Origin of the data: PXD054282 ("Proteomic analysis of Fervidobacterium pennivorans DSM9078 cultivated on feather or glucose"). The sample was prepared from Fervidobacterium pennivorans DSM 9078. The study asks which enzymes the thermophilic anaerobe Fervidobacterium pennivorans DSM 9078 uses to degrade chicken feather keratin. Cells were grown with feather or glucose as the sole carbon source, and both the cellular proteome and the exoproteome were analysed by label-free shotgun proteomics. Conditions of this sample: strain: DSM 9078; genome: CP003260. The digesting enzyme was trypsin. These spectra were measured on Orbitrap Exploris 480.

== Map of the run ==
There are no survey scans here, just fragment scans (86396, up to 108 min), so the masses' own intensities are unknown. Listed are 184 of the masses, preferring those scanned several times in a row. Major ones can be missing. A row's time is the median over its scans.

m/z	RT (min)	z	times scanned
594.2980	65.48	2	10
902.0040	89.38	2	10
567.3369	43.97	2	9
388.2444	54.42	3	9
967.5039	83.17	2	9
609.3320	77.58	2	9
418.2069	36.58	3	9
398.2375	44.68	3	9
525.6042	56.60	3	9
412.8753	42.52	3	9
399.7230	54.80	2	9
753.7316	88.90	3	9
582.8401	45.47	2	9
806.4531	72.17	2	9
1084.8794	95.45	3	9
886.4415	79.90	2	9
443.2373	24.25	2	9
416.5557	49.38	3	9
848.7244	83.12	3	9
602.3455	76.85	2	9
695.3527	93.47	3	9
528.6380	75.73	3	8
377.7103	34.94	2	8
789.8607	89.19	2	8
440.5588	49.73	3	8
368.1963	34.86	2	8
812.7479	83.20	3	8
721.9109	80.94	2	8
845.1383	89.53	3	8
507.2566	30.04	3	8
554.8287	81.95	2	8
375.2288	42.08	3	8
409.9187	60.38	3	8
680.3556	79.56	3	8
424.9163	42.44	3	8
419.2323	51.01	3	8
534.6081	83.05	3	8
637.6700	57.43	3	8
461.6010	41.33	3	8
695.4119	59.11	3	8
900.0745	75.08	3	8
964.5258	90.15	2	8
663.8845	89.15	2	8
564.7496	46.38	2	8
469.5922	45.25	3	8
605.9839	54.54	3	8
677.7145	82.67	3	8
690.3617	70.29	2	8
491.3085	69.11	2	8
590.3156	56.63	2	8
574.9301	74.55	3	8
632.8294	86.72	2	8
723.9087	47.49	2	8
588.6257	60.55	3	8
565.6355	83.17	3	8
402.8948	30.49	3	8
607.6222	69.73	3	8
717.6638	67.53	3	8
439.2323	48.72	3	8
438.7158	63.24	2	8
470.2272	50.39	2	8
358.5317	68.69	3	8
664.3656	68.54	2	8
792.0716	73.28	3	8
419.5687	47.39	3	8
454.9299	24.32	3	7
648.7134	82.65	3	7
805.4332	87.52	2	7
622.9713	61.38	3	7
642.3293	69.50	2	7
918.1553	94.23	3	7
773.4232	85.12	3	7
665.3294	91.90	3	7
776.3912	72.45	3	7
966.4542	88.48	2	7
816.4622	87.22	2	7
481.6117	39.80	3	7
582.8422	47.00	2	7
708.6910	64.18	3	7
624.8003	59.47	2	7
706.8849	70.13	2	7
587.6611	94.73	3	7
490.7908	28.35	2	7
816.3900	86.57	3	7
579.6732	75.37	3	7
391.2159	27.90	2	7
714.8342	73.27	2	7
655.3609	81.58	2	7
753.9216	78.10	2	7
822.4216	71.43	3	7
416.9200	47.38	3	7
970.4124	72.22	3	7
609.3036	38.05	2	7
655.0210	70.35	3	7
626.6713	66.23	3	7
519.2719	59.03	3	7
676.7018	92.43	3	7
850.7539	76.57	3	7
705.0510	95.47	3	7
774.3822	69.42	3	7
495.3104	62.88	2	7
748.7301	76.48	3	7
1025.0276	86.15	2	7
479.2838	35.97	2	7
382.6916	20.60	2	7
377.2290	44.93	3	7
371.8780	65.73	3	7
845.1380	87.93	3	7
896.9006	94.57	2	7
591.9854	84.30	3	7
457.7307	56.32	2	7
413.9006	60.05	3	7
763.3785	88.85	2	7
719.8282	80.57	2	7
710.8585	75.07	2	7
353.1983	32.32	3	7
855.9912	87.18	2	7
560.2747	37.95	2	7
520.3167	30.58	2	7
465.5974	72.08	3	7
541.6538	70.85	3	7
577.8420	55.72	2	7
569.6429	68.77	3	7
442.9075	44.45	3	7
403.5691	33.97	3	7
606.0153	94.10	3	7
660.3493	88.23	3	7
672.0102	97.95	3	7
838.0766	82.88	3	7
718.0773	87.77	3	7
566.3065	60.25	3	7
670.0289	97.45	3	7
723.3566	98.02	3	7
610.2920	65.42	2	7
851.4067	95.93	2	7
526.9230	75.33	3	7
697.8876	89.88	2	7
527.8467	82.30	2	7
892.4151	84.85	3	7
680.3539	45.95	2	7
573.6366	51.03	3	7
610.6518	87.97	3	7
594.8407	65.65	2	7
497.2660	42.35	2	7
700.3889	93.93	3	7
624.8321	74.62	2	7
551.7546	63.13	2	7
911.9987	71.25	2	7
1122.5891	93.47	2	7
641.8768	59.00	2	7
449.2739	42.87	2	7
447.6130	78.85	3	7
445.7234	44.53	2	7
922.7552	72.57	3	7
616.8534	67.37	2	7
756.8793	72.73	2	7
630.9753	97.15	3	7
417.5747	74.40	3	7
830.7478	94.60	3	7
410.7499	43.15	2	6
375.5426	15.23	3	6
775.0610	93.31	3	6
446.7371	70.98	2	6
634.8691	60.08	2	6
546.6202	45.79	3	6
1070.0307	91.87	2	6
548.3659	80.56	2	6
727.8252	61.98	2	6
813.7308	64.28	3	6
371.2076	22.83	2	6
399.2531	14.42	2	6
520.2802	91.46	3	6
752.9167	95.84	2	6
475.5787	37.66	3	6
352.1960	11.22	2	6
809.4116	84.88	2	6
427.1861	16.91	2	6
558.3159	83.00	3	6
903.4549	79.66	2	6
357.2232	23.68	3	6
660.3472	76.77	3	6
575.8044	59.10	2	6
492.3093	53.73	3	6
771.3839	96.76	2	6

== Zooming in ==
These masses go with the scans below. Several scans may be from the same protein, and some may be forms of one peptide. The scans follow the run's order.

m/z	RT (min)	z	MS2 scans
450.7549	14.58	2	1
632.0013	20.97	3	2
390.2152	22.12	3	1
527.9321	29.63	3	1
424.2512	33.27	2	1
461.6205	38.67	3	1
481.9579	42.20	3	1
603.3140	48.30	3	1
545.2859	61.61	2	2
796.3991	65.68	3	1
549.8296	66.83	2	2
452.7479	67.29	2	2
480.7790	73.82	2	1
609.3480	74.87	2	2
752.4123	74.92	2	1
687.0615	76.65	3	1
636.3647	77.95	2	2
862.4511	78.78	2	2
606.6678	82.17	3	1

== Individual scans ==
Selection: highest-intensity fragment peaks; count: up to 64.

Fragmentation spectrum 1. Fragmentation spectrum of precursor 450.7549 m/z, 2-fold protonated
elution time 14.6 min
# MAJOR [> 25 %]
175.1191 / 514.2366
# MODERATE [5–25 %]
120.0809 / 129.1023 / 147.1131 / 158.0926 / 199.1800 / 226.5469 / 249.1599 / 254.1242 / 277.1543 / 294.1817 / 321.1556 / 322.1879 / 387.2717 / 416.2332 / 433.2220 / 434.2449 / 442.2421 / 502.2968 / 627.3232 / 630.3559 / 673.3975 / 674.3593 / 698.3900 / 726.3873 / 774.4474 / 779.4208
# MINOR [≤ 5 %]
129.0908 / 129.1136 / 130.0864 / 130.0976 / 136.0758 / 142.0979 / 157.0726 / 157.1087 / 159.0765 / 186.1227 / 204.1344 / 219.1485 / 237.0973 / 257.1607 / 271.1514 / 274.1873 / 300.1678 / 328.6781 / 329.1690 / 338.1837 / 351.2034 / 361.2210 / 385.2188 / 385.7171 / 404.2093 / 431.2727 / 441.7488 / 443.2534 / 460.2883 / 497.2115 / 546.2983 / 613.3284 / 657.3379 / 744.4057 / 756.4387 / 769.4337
Candidates:
  NRQDIVR: confident
Source protein: Amidophosphoribosyltransferase (purF, H9UES0)
Annotation: 175.1191: y1, 274.1873: y2, 387.2717: y3, 502.2968: y4, 630.3559: y5, 271.1514: b2, 514.2366: b4, 627.3232: b5, 726.3873: b6, 157.1087: y1-H2O, 158.0926: y1-NH3, 257.1607: y2-NH3, 613.3284: y5-NH3, 769.4337: y6-NH3, 385.2188: y6-NH3++, 254.1242: b2-NH3, 497.2115: b4-NH3, 698.3900: a6, 441.7488: prec-H2O++, 442.2421: prec-NH3++, 129.1136: imm. R

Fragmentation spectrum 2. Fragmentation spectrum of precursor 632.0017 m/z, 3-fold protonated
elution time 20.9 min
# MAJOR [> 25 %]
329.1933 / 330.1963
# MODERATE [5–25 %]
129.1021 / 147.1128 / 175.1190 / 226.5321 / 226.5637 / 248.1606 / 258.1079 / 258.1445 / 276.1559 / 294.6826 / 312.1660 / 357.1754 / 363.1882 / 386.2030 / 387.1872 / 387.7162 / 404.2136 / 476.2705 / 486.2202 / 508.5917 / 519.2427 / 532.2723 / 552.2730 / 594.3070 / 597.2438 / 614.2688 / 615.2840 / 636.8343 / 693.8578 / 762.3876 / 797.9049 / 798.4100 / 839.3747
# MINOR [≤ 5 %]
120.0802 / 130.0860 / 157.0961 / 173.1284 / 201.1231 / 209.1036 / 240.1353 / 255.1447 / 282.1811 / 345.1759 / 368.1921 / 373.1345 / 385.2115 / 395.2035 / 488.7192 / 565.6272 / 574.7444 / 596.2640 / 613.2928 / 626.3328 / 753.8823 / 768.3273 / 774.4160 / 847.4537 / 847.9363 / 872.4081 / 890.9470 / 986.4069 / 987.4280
Candidates:
  ISVAHNGNIVDADEKRR: confident
Source protein: Amidophosphoribosyltransferase (purF, H9UES0)
Annotation: 175.1190: y1, 294.6826: y4++, 774.4160: y6, 387.7162: y6++, 636.8343: y11++, 693.8578: y12++, 762.3876: y13++, 797.9049: y14++, 532.2723: y14+++, 890.9470: y16++, 594.3070: y16+++, 201.1231: b2, 753.8823: y13-NH3++, 282.1811: b3-H2O, 552.2730: b11-NH3++, 173.1284: a2, 626.3328: prec-NH3+++, 798.4100: y14++ isotope

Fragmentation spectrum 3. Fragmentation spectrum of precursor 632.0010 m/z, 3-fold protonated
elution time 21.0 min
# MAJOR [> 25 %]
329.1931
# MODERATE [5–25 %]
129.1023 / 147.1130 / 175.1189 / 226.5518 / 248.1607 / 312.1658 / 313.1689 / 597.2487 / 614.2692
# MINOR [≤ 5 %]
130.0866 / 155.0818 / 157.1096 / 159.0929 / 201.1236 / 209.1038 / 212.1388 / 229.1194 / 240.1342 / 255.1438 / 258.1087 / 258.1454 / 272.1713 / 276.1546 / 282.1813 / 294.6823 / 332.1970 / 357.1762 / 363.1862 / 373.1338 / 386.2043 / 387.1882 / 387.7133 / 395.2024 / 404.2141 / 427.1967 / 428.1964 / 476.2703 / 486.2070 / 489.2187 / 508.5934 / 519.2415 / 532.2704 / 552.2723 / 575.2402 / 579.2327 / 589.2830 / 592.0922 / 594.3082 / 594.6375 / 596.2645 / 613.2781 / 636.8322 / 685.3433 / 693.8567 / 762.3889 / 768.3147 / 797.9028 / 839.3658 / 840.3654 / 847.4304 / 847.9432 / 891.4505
Same precursor as scan 2 and at about the same time. Shared peaks include that scan's y4++, y6++, y11++, y12++, y13++, y14++, y14+++ and y16+++.
Candidates:
  ISVAHNGNIVDADEKRR: probable
Source protein: Amidophosphoribosyltransferase (purF, H9UES0)
Annotation: 175.1189: y1, 294.6823: y4++, 387.7133: y6++, 636.8322: y11++, 693.8567: y12++, 762.3889: y13++, 797.9028: y14++, 532.2704: y14+++, 847.4304: y15++, 594.3082: y16+++, 201.1236: b2, 157.1096: y1-H2O, 685.3433: y12-NH3++, 282.1813: b3-H2O, 552.2723: b11-NH3++, 594.6375: y16+++ isotope

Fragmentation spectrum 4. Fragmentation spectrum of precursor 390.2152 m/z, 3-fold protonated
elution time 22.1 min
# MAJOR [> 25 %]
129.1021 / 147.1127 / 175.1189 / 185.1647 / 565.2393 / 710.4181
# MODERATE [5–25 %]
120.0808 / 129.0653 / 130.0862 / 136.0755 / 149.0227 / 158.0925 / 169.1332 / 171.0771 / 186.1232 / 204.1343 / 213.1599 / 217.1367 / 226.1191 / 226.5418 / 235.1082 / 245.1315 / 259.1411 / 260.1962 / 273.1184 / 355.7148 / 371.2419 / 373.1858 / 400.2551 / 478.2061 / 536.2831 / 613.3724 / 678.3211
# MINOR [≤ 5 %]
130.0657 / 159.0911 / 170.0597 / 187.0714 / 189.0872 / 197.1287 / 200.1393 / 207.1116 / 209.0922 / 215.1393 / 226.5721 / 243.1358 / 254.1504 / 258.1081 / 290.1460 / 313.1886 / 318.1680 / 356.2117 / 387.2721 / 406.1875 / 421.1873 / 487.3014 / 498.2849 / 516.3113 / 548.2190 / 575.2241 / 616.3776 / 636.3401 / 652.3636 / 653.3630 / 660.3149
Candidates:
  TDNKPPEIVR: confident
Source protein: Amidophosphoribosyltransferase (purF, H9UES0)
Annotation: 175.1189: y1, 387.2721: y3, 516.3113: y4, 613.3724: y5, 710.4181: y6, 355.7148: y6++, 158.0925: y1-NH3, 189.0872: a2

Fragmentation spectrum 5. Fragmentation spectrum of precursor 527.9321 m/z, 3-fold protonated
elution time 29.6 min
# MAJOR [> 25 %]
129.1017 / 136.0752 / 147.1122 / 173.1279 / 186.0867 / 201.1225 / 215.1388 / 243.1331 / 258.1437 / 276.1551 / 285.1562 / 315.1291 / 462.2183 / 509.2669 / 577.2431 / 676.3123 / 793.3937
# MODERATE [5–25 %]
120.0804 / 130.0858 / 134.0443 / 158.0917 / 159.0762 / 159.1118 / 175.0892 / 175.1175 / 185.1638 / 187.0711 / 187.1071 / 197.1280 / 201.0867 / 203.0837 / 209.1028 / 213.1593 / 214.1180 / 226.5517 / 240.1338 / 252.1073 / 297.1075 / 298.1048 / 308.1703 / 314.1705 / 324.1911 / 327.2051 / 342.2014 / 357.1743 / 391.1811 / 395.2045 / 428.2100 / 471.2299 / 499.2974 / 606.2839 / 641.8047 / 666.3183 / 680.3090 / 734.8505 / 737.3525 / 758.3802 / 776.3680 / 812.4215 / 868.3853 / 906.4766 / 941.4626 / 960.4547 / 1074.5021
Against scan 3, the neutral mass is about 312.21 Da lighter. Shared peaks include that scan's b2. Shifted by that mass, divided by the ion's charge: that scan's y13++ to 606.2839 (y11++ here), y14++ to 641.8047 (y12++ here).
Candidates:
  ISVAHNGNIVDADEK: confident
Source protein: Amidophosphoribosyltransferase (purF, H9UES0)
Annotation: 147.1122: y1, 276.1551: y2, 391.1811: y3, 462.2183: y4, 577.2431: y5, 676.3123: y6, 395.2045: y7++, 960.4547: y9, 1074.5021: y10, 606.2839: y11++, 641.8047: y12++, 734.8505: y14++, 201.1225: b2, 793.3937: b8, 906.4766: b9, 129.1017: y1-H2O, 130.0858: y1-NH3, 258.1437: y2-H2O, 776.3680: b8-NH3, 173.1279: a2, 285.1562: GNI internal, 308.1703: VAH internal

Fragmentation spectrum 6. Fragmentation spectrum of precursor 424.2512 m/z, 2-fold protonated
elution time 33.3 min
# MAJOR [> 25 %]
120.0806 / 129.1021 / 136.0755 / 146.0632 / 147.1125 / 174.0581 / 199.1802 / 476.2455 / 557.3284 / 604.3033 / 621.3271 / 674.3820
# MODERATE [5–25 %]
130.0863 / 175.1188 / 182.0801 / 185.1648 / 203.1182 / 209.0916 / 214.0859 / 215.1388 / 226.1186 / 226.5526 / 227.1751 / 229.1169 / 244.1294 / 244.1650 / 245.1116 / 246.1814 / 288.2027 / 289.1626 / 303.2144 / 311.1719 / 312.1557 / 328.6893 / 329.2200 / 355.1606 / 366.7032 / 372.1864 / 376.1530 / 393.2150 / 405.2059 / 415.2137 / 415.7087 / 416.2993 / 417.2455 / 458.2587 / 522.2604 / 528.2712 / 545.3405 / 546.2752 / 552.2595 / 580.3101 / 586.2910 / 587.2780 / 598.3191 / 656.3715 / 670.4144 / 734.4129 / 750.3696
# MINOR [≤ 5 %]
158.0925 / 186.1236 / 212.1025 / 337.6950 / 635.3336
Candidates:
  LIVEM(ox)VK: confident
Source protein: Amidophosphoribosyltransferase (purF, H9UES0)
Annotation: 147.1125: y1, 246.1814: y2, 393.2150: y3, 522.2604: y4, 621.3271: y5, 311.1719: y5++, 734.4129: y6, 227.1751: b2, 129.1021: y1-H2O, 130.0863: y1-NH3, 329.2200: y3-CH4SO, 458.2587: y4-CH4SO, 557.3284: y5-CH4SO, 604.3033: y5-NH3, 670.4144: y6-CH4SO, 199.1802: a2, 376.1530: VEM(ox) internal

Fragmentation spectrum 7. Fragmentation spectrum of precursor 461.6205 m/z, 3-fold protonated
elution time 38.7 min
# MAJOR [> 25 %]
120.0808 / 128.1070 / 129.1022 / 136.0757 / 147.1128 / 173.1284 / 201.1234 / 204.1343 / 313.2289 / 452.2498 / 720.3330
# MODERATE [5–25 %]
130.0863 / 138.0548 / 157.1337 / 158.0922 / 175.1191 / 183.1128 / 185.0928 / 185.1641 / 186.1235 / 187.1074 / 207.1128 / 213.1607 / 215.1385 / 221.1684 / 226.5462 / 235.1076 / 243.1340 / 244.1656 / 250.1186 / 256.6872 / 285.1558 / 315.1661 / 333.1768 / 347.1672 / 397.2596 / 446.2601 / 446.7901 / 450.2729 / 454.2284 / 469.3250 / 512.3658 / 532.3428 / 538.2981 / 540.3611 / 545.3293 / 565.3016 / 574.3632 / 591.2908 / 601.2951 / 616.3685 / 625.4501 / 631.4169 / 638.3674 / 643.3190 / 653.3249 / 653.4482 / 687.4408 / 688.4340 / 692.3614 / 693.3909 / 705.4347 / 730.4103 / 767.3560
Candidates:
  RKLAALNAVLEGK: confident
Source protein: Amidophosphoribosyltransferase (purF, H9UES0)
Annotation: 147.1128: y1, 204.1343: y2, 333.1768: y3, 446.2601: y4, 545.3293: y5, 616.3685: y6, 730.4103: y7, 469.3250: b4, 540.3611: b5, 653.4482: b6, 129.1022: y1-H2O, 130.0863: y1-NH3, 186.1235: y2-H2O, 187.1074: y2-NH3, 315.1661: y3-H2O, 512.3658: a5, 625.4501: a6, 285.1558: NAV internal

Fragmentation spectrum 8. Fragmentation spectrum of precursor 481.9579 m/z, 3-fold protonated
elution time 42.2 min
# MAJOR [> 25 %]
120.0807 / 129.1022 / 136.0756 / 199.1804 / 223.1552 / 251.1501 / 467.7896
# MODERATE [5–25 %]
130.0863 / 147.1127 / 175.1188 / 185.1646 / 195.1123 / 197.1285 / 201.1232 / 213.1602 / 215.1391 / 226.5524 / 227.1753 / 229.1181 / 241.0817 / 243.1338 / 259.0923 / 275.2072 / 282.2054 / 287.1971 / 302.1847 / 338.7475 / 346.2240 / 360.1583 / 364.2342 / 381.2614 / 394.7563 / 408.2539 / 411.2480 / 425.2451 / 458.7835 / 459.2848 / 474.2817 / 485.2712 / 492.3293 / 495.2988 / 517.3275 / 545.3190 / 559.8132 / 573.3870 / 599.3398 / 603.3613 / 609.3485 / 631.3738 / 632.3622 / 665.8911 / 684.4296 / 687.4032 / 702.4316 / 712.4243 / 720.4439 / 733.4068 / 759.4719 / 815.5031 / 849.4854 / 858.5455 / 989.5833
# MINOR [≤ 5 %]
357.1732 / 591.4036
Relative to scan 6, the neutral mass is about 596.36 Da heavier. The peaks in common include that scan's b2 and y1. Shifted by that mass, divided by the ion's charge: scan 6's y3 to 989.5833 (y9 here), y5++ to 609.3485 (y11++ here).
Candidates:
  LIVEMVKEAGVKK: confident
Source protein: Amidophosphoribosyltransferase (purF, H9UES0)
Annotation: 147.1127: y1, 275.2072: y2, 631.3738: y6, 759.4719: y7, 858.5455: y8, 989.5833: y9, 495.2988: y9++, 559.8132: y10++, 609.3485: y11++, 665.8911: y12++, 227.1753: b2, 129.1022: y1-H2O, 130.0863: y1-NH3, 199.1804: a2, 360.1583: VEM internal
Probable second peptide in the scan: RFGLAYTDLEKK (3+), giving 474.2817: b4, 545.3190: b5, 632.3622: y5, 733.4068: y6

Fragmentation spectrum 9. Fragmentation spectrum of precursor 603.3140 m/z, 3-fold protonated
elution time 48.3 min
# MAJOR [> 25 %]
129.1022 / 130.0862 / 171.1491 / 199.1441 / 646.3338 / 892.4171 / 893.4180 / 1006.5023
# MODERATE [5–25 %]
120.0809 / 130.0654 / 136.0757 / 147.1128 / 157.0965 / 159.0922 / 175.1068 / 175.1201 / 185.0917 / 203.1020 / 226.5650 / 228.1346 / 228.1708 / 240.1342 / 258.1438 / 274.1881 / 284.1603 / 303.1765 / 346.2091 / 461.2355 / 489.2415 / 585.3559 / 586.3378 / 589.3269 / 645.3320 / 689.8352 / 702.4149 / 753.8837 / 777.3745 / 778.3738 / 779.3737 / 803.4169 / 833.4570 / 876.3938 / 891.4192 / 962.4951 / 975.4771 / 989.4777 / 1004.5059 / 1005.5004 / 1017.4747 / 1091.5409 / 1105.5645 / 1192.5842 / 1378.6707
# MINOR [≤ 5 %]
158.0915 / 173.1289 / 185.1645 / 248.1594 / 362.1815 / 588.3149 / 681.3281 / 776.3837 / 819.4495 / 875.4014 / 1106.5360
Candidates:
  GTTM(ox)NLIVEMVKEAGAK: probable
Source protein: a variant or close relative of Amidophosphoribosyltransferase (purF, H9UES0)
Annotation: 147.1128: y1, 346.2091: y4, 702.4149: y7, 833.4570: y8, 962.4951: y9, 975.4771: b9, 1106.5360: b10, 129.1022: y1-H2O, 130.0862: y1-NH3, 258.1438: y3-NH3

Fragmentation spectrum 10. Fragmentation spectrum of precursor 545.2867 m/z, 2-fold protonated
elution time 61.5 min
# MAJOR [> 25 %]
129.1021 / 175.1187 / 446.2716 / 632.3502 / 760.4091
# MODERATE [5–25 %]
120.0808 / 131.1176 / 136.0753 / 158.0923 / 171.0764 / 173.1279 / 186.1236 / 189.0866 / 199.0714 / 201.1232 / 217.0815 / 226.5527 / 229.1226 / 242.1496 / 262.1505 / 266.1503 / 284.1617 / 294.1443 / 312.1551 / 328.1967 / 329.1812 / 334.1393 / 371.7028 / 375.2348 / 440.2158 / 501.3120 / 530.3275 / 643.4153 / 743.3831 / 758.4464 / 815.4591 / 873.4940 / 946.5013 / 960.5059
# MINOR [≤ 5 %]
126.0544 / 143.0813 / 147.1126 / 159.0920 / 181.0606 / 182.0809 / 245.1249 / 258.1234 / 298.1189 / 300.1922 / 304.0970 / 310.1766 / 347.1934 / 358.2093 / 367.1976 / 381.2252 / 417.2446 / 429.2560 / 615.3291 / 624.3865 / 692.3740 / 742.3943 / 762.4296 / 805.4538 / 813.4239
Candidates:
  ESLQWALSR: confident
Source protein: Amidophosphoribosyltransferase (purF, H9UES0)
Annotation: 175.1187: y1, 262.1505: y2, 375.2348: y3, 446.2716: y4, 632.3502: y5, 760.4091: y6, 873.4940: y7, 217.0815: b2, 158.0923: y1-NH3, 245.1249: y2-NH3, 358.2093: y3-NH3, 615.3291: y5-NH3, 742.3943: y6-H2O, 743.3831: y6-NH3, 371.7028: y6-H2O++, 199.0714: b2-H2O, 312.1551: b3-H2O, 440.2158: b4-H2O, 189.0866: a2, 173.1279: SL-CO internal, 201.1232: SL internal, 242.1496: LQ internal, 258.1234: WA internal, 329.1812: SLQ internal, 159.0920: imm. W
Probable second peptide in the scan: AAMGDILIER (2+), giving 143.0813: b2, 417.2446: y3, 530.3275: y4, 643.4153: y5, 815.4591: y7, 946.5013: y8

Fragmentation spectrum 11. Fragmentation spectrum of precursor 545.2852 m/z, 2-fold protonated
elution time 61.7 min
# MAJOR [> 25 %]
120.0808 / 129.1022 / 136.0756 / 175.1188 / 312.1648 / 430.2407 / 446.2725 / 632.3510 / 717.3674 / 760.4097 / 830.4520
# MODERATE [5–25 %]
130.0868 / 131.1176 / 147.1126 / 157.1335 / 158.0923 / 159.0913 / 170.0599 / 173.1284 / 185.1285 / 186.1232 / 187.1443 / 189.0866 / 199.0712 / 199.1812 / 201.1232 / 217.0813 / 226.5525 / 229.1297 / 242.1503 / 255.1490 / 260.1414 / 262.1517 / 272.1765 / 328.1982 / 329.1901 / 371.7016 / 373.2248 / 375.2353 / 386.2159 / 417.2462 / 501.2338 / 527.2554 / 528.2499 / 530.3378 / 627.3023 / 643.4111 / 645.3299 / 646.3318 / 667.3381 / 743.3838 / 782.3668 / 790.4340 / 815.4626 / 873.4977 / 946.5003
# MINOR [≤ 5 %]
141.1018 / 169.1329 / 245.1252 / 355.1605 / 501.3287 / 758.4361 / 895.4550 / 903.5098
Same precursor as scan 10 and at about the same time. Recurring here: scan 10's b2, y1, y2, y3, y4, y5, y6 and y7.
Candidates:
  ESLQWALSR: confident
Source protein: Amidophosphoribosyltransferase (purF, H9UES0)
Annotation: 175.1188: y1, 262.1517: y2, 375.2353: y3, 446.2725: y4, 632.3510: y5, 760.4097: y6, 873.4977: y7, 217.0813: b2, 158.0923: y1-NH3, 245.1252: y2-NH3, 743.3838: y6-NH3, 371.7016: y6-H2O++, 199.0712: b2-H2O, 189.0866: a2, 159.0913: imm. W
Probable second peptide in the scan: AAMGDILIER (2+), giving 417.2462: y3, 643.4111: y5, 758.4361: y6, 815.4626: y7, 946.5003: y8

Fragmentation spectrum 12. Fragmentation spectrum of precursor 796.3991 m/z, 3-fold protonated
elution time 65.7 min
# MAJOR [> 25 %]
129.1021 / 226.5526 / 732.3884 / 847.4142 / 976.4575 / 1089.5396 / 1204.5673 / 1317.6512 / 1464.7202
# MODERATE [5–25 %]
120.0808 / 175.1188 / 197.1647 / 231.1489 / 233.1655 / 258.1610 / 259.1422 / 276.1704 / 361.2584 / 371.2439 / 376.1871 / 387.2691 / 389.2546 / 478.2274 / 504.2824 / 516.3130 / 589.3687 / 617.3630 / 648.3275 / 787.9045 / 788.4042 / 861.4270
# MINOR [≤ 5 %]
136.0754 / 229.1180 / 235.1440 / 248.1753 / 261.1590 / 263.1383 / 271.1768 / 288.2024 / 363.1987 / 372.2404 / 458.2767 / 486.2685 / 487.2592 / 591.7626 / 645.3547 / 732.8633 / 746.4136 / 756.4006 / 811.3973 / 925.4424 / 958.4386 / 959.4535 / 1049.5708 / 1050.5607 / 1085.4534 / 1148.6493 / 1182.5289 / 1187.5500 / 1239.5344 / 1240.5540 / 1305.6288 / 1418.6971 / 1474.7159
Candidates:
  VYVGIHSPPVVGPC(cam)NYGIDTSR: confident
Source protein: Amidophosphoribosyltransferase (purF, H9UES0)
Annotation: 175.1188: y1, 363.1987: y3, 478.2274: y4, 648.3275: y6, 811.3973: y7, 925.4424: y8, 1085.4534: y9, 1182.5289: y10, 591.7626: y10++, 1239.5344: y11, 263.1383: b2, 756.4006: b7, 1049.5708: b10, 1148.6493: b11, 976.4575: y18-NH3++, 861.4270: b16-H2O++, 235.1440: a2, 136.0754: imm. Y

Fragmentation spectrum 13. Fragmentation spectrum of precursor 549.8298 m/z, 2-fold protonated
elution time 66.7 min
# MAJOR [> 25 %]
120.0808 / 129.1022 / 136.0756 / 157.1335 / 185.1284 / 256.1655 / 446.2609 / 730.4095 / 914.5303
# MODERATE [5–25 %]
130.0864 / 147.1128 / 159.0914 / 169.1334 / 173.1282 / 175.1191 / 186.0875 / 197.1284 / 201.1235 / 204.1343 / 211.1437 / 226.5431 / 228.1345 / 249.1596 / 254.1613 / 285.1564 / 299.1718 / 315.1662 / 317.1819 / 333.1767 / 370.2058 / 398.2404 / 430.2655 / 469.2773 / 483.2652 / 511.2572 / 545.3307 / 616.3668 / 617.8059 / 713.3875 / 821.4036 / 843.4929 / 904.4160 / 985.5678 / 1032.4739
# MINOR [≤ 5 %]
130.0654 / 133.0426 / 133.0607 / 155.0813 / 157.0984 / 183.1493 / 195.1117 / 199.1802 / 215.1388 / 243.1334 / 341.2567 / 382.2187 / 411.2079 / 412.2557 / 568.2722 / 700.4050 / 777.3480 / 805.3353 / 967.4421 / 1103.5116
Relative to scan 7, this peptide measures about 284.19 Da lighter. The peaks in common include scan 7's y1, y2, y3, y4, y5, y6 and y7. Moved by the same mass: that scan's b4 to 185.1284 (b2 here), b5 to 256.1655 (b3 here).
Candidates:
  LAALNAVLEGK: confident
Source protein: Amidophosphoribosyltransferase (purF, H9UES0)
Annotation: 147.1128: y1, 204.1343: y2, 333.1767: y3, 446.2609: y4, 545.3307: y5, 616.3668: y6, 730.4095: y7, 843.4929: y8, 914.5303: y9, 985.5678: y10, 185.1284: b2, 256.1655: b3, 129.1022: y1-H2O, 130.0864: y1-NH3, 315.1662: y3-H2O, 713.3875: y7-NH3, 157.1335: a2, 186.0875: NA internal, 215.1388: LE-CO internal, 228.1345: LN internal, 243.1334: LE internal, 285.1564: NAV internal, 299.1718: ALN internal, 370.2058: AALN internal, 398.2404: LNAV internal

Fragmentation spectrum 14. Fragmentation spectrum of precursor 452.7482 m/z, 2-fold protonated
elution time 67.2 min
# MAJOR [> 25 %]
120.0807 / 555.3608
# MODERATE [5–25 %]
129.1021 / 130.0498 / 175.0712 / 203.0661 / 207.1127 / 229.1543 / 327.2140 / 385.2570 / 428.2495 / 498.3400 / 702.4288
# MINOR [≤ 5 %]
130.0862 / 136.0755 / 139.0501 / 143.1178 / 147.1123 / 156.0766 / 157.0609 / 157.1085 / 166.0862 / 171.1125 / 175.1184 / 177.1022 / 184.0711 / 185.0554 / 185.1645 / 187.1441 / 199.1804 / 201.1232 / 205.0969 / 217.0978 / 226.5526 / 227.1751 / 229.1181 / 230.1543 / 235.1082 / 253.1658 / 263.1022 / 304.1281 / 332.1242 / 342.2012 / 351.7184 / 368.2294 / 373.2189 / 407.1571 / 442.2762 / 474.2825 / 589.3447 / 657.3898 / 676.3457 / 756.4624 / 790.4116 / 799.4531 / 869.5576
Candidates:
  DSFGIRPL: confident
Source protein: Amidophosphoribosyltransferase (purF, H9UES0)
Annotation: 229.1543: y2, 385.2570: y3, 498.3400: y4, 555.3608: y5, 702.4288: y6, 351.7184: y6++, 203.0661: b2, 407.1571: b4, 676.3457: b6, 368.2294: y3-NH3, 185.0554: b2-H2O, 332.1242: b3-H2O, 175.0712: a2, 143.1178: GI-CO internal, 171.1125: GI internal, 177.1022: FG-CO internal, 205.0969: FG internal, 207.1127: SF-CO internal, 217.0978: SF-H2O internal, 235.1082: SF internal, 327.2140: GIR internal, 474.2825: FGIR internal, 120.0807: imm. F

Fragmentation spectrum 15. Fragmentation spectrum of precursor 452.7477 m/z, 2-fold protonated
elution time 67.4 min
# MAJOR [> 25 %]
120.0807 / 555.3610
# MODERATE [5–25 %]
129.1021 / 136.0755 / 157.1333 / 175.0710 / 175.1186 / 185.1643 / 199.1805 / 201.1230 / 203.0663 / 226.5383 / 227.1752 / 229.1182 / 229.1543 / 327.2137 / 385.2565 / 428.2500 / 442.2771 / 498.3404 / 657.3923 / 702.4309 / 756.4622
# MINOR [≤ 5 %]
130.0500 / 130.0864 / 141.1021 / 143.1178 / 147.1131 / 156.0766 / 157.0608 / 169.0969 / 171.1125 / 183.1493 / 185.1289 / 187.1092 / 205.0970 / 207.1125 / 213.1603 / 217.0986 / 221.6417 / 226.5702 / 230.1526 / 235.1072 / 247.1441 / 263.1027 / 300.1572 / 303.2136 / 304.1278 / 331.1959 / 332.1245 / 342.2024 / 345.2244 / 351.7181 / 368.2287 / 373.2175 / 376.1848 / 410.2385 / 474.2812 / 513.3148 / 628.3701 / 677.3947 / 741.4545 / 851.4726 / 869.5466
Same precursor as scan 14 and at about the same time. Shared peaks include scan 14's b2, y2, y3, y4, y5, y6 and y6++.
Candidates:
  DSFGIRPL: confident
Source protein: Amidophosphoribosyltransferase (purF, H9UES0)
Annotation: 229.1543: y2, 385.2565: y3, 498.3404: y4, 555.3610: y5, 702.4309: y6, 351.7181: y6++, 203.0663: b2, 368.2287: y3-NH3, 332.1245: b3-H2O, 175.0710: a2, 143.1178: GI-CO internal, 171.1125: GI internal, 205.0970: FG internal, 207.1125: SF-CO internal, 217.0986: SF-H2O internal, 235.1072: SF internal, 327.2137: GIR internal, 474.2812: FGIR internal, 120.0807: imm. F

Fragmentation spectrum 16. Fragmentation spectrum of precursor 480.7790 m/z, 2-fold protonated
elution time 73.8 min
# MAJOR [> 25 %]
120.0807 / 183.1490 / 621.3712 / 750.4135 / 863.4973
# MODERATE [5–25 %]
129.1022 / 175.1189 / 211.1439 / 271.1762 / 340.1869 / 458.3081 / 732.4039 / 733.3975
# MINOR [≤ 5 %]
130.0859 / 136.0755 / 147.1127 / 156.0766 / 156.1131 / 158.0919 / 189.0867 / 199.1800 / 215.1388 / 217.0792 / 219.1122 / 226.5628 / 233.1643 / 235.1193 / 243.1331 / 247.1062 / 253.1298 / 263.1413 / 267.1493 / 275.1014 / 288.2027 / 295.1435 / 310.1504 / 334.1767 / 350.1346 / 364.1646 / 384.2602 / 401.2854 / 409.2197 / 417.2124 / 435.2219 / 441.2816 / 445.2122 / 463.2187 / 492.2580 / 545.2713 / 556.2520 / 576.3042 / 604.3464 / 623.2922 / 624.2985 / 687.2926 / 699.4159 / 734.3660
Candidates:
  PIEYGLIR: confident
Source protein: Amidophosphoribosyltransferase (purF, H9UES0)
Annotation: 175.1189: y1, 288.2027: y2, 401.2854: y3, 458.3081: y4, 621.3712: y5, 750.4135: y6, 863.4973: y7, 211.1439: b2, 340.1869: b3, 158.0919: y1-NH3, 271.1762: y2-NH3, 384.2602: y3-NH3, 441.2816: y4-NH3, 604.3464: y5-NH3, 732.4039: y6-H2O, 183.1490: a2, 215.1388: IE-CO internal, 243.1331: IE internal, 334.1767: YGL internal, 350.1346: EYG internal, 463.2187: IEYG internal, 136.0755: imm. Y

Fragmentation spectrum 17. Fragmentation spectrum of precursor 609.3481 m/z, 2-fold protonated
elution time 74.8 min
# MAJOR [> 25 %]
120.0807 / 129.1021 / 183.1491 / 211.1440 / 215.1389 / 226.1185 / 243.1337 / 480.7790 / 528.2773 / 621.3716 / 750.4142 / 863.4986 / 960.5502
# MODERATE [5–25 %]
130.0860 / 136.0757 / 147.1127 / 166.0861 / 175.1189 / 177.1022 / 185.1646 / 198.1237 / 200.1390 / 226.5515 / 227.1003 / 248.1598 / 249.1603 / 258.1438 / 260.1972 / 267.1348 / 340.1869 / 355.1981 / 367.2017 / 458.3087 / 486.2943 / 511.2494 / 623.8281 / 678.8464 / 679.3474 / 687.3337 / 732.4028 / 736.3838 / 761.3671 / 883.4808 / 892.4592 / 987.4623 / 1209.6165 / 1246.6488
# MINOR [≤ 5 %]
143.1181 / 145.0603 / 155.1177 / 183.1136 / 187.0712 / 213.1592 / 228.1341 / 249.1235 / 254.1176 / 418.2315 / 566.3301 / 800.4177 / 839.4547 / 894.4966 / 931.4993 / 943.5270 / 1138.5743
Compared with scan 16, the neutral mass is about 257.14 Da heavier. Shared peaks include that scan's y1, y4, y5, y6 and y7.
Candidates:
  SGIPIEYGLIR: confident
Source protein: Amidophosphoribosyltransferase (purF, H9UES0)
Annotation: 175.1189: y1, 458.3087: y4, 621.3716: y5, 750.4142: y6, 863.4986: y7, 960.5502: y8, 480.7790: y8++, 145.0603: b2, 258.1438: b3, 355.1981: b4, 732.4028: y6-H2O, 367.2017: y6-NH3++, 943.5270: y8-NH3, 340.1869: PIE internal, 136.0757: imm. Y

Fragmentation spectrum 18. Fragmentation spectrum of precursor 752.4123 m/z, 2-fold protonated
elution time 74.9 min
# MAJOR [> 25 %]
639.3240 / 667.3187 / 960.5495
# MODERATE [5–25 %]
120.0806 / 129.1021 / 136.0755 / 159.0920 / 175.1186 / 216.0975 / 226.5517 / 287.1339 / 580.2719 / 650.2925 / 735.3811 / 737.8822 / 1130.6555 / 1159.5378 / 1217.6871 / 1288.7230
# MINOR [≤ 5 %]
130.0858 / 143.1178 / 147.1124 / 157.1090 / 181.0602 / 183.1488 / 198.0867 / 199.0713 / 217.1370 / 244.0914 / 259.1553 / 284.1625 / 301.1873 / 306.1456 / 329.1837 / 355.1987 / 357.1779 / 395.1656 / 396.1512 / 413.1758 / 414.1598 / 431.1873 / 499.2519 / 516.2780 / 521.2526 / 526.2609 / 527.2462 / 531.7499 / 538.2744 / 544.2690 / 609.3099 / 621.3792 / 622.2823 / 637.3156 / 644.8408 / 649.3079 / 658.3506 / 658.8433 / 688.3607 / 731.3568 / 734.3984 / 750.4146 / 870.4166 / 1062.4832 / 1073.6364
Relative to scan 17, the neutral mass is about 286.13 Da heavier. Shared peaks include scan 17's y1, y6 and y8. Moved by the same mass: scan 17's b2 to 431.1873 (b5 here), b3 to 544.2690 (b6 here).
Candidates:
  SQASGIPIEYGLIR: confident
Source protein: Amidophosphoribosyltransferase (purF, H9UES0)
Annotation: 175.1186: y1, 750.4146: y6, 960.5495: y8, 1073.6364: y9, 1130.6555: y10, 1217.6871: y11, 1288.7230: y12, 216.0975: b2, 287.1339: b3, 431.1873: b5, 544.2690: b6, 157.1090: y1-H2O, 198.0867: b2-H2O, 199.0713: b2-NH3, 413.1758: b5-H2O, 414.1598: b5-NH3, 526.2609: b6-H2O, 527.2462: b6-NH3, 516.2780: a6, 329.1837: ASGI internal, 355.1987: SGIP internal, 136.0755: imm. Y

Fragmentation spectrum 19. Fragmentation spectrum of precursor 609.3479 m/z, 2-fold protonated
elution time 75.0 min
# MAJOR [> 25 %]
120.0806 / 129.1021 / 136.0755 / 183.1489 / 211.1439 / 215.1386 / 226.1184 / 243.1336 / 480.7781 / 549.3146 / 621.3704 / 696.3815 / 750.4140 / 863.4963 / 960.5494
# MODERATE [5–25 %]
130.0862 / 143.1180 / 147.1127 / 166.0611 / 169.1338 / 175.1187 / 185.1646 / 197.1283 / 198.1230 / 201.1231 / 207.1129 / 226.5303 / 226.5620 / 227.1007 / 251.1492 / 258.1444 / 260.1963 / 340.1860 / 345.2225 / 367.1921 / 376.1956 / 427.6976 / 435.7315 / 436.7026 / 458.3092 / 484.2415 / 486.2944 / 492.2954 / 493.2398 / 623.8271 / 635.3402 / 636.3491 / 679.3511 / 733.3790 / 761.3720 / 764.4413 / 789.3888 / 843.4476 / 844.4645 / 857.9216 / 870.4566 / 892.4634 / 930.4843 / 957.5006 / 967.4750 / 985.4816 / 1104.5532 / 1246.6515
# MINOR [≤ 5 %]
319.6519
The same precursor as scan 17 and at about the same time. Recurring here: scan 17's b3, y1, y4, y5, y6, y7, y8 and y8++.
Candidates:
  SGIPIEYGLIR: confident
Source protein: Amidophosphoribosyltransferase (purF, H9UES0)
Annotation: 175.1187: y1, 458.3092: y4, 621.3704: y5, 750.4140: y6, 863.4963: y7, 960.5494: y8, 480.7781: y8++, 258.1444: b3, 930.4843: b9, 340.1860: PIE internal, 136.0755: imm. Y

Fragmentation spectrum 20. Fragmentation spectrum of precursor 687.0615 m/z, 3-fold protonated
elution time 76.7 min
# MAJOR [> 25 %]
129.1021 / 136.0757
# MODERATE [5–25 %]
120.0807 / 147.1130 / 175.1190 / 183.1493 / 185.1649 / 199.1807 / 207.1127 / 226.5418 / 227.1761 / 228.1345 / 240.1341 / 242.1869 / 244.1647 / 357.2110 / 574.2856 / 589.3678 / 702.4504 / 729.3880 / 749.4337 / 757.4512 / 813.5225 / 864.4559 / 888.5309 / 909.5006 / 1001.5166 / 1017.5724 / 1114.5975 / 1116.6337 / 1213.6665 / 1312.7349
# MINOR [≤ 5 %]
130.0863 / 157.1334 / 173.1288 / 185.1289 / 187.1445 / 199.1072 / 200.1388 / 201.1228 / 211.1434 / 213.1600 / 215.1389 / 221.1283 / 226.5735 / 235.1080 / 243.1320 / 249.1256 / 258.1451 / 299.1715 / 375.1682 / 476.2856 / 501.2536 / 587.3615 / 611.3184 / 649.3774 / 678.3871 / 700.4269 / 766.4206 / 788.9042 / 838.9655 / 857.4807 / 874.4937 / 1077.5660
Candidates:
  IKAAYSIVVLHDTFLAAAR: probable
Source protein: Amidophosphoribosyltransferase (purF, H9UES0)
Annotation: 175.1190: y1, 749.4337: y7, 864.4559: y8, 1001.5166: y9, 1114.5975: y10, 1213.6665: y11, 1312.7349: y12, 909.5006: y17++, 242.1869: b2, 120.0807: imm. F, 136.0757: imm. Y

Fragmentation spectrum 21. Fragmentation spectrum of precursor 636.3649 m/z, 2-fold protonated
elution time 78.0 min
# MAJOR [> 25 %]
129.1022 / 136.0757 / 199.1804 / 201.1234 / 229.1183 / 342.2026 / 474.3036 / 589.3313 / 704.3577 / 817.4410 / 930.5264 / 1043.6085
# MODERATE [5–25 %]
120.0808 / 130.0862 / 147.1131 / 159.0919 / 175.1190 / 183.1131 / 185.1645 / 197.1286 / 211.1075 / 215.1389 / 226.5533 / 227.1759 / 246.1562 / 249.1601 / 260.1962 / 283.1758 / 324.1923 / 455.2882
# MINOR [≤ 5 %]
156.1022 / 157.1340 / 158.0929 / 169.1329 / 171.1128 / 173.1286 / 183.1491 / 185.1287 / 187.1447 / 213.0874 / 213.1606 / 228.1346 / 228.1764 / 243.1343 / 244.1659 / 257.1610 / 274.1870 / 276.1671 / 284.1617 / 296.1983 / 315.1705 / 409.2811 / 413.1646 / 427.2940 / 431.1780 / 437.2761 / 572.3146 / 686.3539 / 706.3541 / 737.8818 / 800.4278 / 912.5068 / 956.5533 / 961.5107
Candidates:
  EVLLIDDSIVR: confident
Source protein: Amidophosphoribosyltransferase (purF, H9UES0)
Annotation: 175.1190: y1, 274.1870: y2, 474.3036: y4, 589.3313: y5, 704.3577: y6, 817.4410: y7, 930.5264: y8, 1043.6085: y9, 229.1183: b2, 342.2026: b3, 455.2882: b4, 158.0929: y1-NH3, 257.1610: y2-NH3, 686.3539: y6-H2O, 912.5068: y8-H2O, 211.1075: b2-H2O, 324.1923: b3-H2O, 437.2761: b4-H2O, 201.1234: a2, 427.2940: a4, 185.1645: VL-CO internal, 199.1804: LL-CO internal, 213.1606: VL internal, 227.1759: LL internal, 431.1780: IDDS internal

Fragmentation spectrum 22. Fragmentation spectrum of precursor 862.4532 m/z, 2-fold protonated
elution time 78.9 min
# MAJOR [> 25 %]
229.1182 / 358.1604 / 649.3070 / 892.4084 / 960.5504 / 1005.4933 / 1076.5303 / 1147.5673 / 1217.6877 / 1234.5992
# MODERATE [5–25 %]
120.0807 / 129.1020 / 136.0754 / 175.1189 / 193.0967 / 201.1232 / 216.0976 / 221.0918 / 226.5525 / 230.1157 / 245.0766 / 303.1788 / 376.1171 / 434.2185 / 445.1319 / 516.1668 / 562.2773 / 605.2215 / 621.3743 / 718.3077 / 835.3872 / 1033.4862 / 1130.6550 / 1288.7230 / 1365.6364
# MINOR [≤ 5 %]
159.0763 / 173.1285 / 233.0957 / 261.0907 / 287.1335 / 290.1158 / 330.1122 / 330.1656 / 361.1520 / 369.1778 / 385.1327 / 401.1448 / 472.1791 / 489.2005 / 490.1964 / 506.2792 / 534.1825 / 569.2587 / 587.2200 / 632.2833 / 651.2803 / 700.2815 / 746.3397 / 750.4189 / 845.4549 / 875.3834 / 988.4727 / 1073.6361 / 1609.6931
Compared with scan 18, this peptide measures about 220.08 Da heavier. Shared peaks include that scan's y1, y6, y8, y9, y10, y11 and y12.
Candidates:
  GYSQASGIPIEYGLIR: confident
Source protein: Amidophosphoribosyltransferase (purF, H9UES0)
Annotation: 175.1189: y1, 621.3743: y5, 750.4189: y6, 960.5504: y8, 1073.6361: y9, 1130.6550: y10, 1217.6877: y11, 1288.7230: y12, 221.0918: b2, 290.1158: b3-H2O, 490.1964: b5-NH3, 746.3397: b8-H2O, 193.0967: a2, 216.0976: ASG internal, 287.1335: SQA internal, 136.0754: imm. Y

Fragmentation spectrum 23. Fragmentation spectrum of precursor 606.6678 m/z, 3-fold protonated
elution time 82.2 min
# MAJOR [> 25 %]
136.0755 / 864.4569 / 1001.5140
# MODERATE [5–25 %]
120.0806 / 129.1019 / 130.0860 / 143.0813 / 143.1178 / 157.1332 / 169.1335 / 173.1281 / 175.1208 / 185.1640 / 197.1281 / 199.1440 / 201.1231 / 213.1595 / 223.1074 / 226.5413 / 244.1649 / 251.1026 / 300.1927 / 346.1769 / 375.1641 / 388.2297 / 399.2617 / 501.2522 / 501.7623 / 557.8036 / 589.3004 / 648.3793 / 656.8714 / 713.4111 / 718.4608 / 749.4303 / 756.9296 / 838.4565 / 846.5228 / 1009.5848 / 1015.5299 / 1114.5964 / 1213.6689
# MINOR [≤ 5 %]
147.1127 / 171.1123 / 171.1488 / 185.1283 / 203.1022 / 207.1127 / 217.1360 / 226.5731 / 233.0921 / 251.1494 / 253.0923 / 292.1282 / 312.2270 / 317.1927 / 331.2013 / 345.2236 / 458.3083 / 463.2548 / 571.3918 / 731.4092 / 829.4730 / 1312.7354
Compared with scan 20, this peptide measures about 241.18 Da lighter. Shared peaks include scan 20's y1, y7, y8, y9, y10, y11 and y12.
Candidates:
  AAYSIVVLHDTFLAAAR: confident
Source protein: Amidophosphoribosyltransferase (purF, H9UES0)
Annotation: 175.1208: y1, 317.1927: y3, 388.2297: y4, 648.3793: y6, 749.4303: y7, 864.4569: y8, 1001.5140: y9, 1114.5964: y10, 557.8036: y10++, 1213.6689: y11, 1312.7354: y12, 656.8714: y12++, 713.4111: y13++, 756.9296: y14++, 838.4565: y15++, 143.0813: b2, 375.1641: b4-H2O, 157.1332: LA-CO internal, 171.1488: VV-CO internal, 173.1281: SI-CO internal, 185.1283: LA internal, 185.1640: IV-CO internal, 199.1440: VV internal, 201.1231: SI internal, 213.1595: IV internal, 223.1074: YS-CO internal, 233.0921: YS-H2O internal, 251.1026: YS internal, 251.1494: LH internal, 253.0923: HD internal, 300.1927: SIV internal, 312.2270: IVV internal, 399.2617: SIVV internal, 463.2548: YSIV internal, 120.0806: imm. F, 136.0755: imm. Y

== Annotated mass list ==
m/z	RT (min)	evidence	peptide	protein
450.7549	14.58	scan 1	NRQDIVR	purF
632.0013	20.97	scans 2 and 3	ISVAHNGNIVDADEKRR	purF
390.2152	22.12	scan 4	TDNKPPEIVR	purF
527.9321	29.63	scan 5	ISVAHNGNIVDADEK	purF
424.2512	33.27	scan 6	LIVEM(ox)VK	purF
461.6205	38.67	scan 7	RKLAALNAVLEGK	purF
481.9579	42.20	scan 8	LIVEMVKEAGVKK	purF
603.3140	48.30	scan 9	GTTM(ox)NLIVEMVKEAGAK	a variant or close relative of purF
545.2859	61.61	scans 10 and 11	ESLQWALSR	purF
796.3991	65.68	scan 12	VYVGIHSPPVVGPC(cam)NYGIDTSR	purF
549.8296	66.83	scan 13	LAALNAVLEGK	purF
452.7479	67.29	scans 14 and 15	DSFGIRPL	purF
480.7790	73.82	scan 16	PIEYGLIR	purF
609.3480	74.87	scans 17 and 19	SGIPIEYGLIR	purF
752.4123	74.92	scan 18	SQASGIPIEYGLIR	purF
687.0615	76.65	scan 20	IKAAYSIVVLHDTFLAAAR	purF
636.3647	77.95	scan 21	EVLLIDDSIVR	purF
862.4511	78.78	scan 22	GYSQASGIPIEYGLIR	purF
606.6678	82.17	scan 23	AAYSIVVLHDTFLAAAR	purF

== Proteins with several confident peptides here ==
- Scans 1, 2, 3, 4, 5, 6, 7, 8, 9, 10, 11, 12, 13, 14, 15, 16, 17, 18, 19, 20, 21, 22 and 23: 19 peptides of Amidophosphoribosyltransferase (purF, H9UES0) or of its close relatives.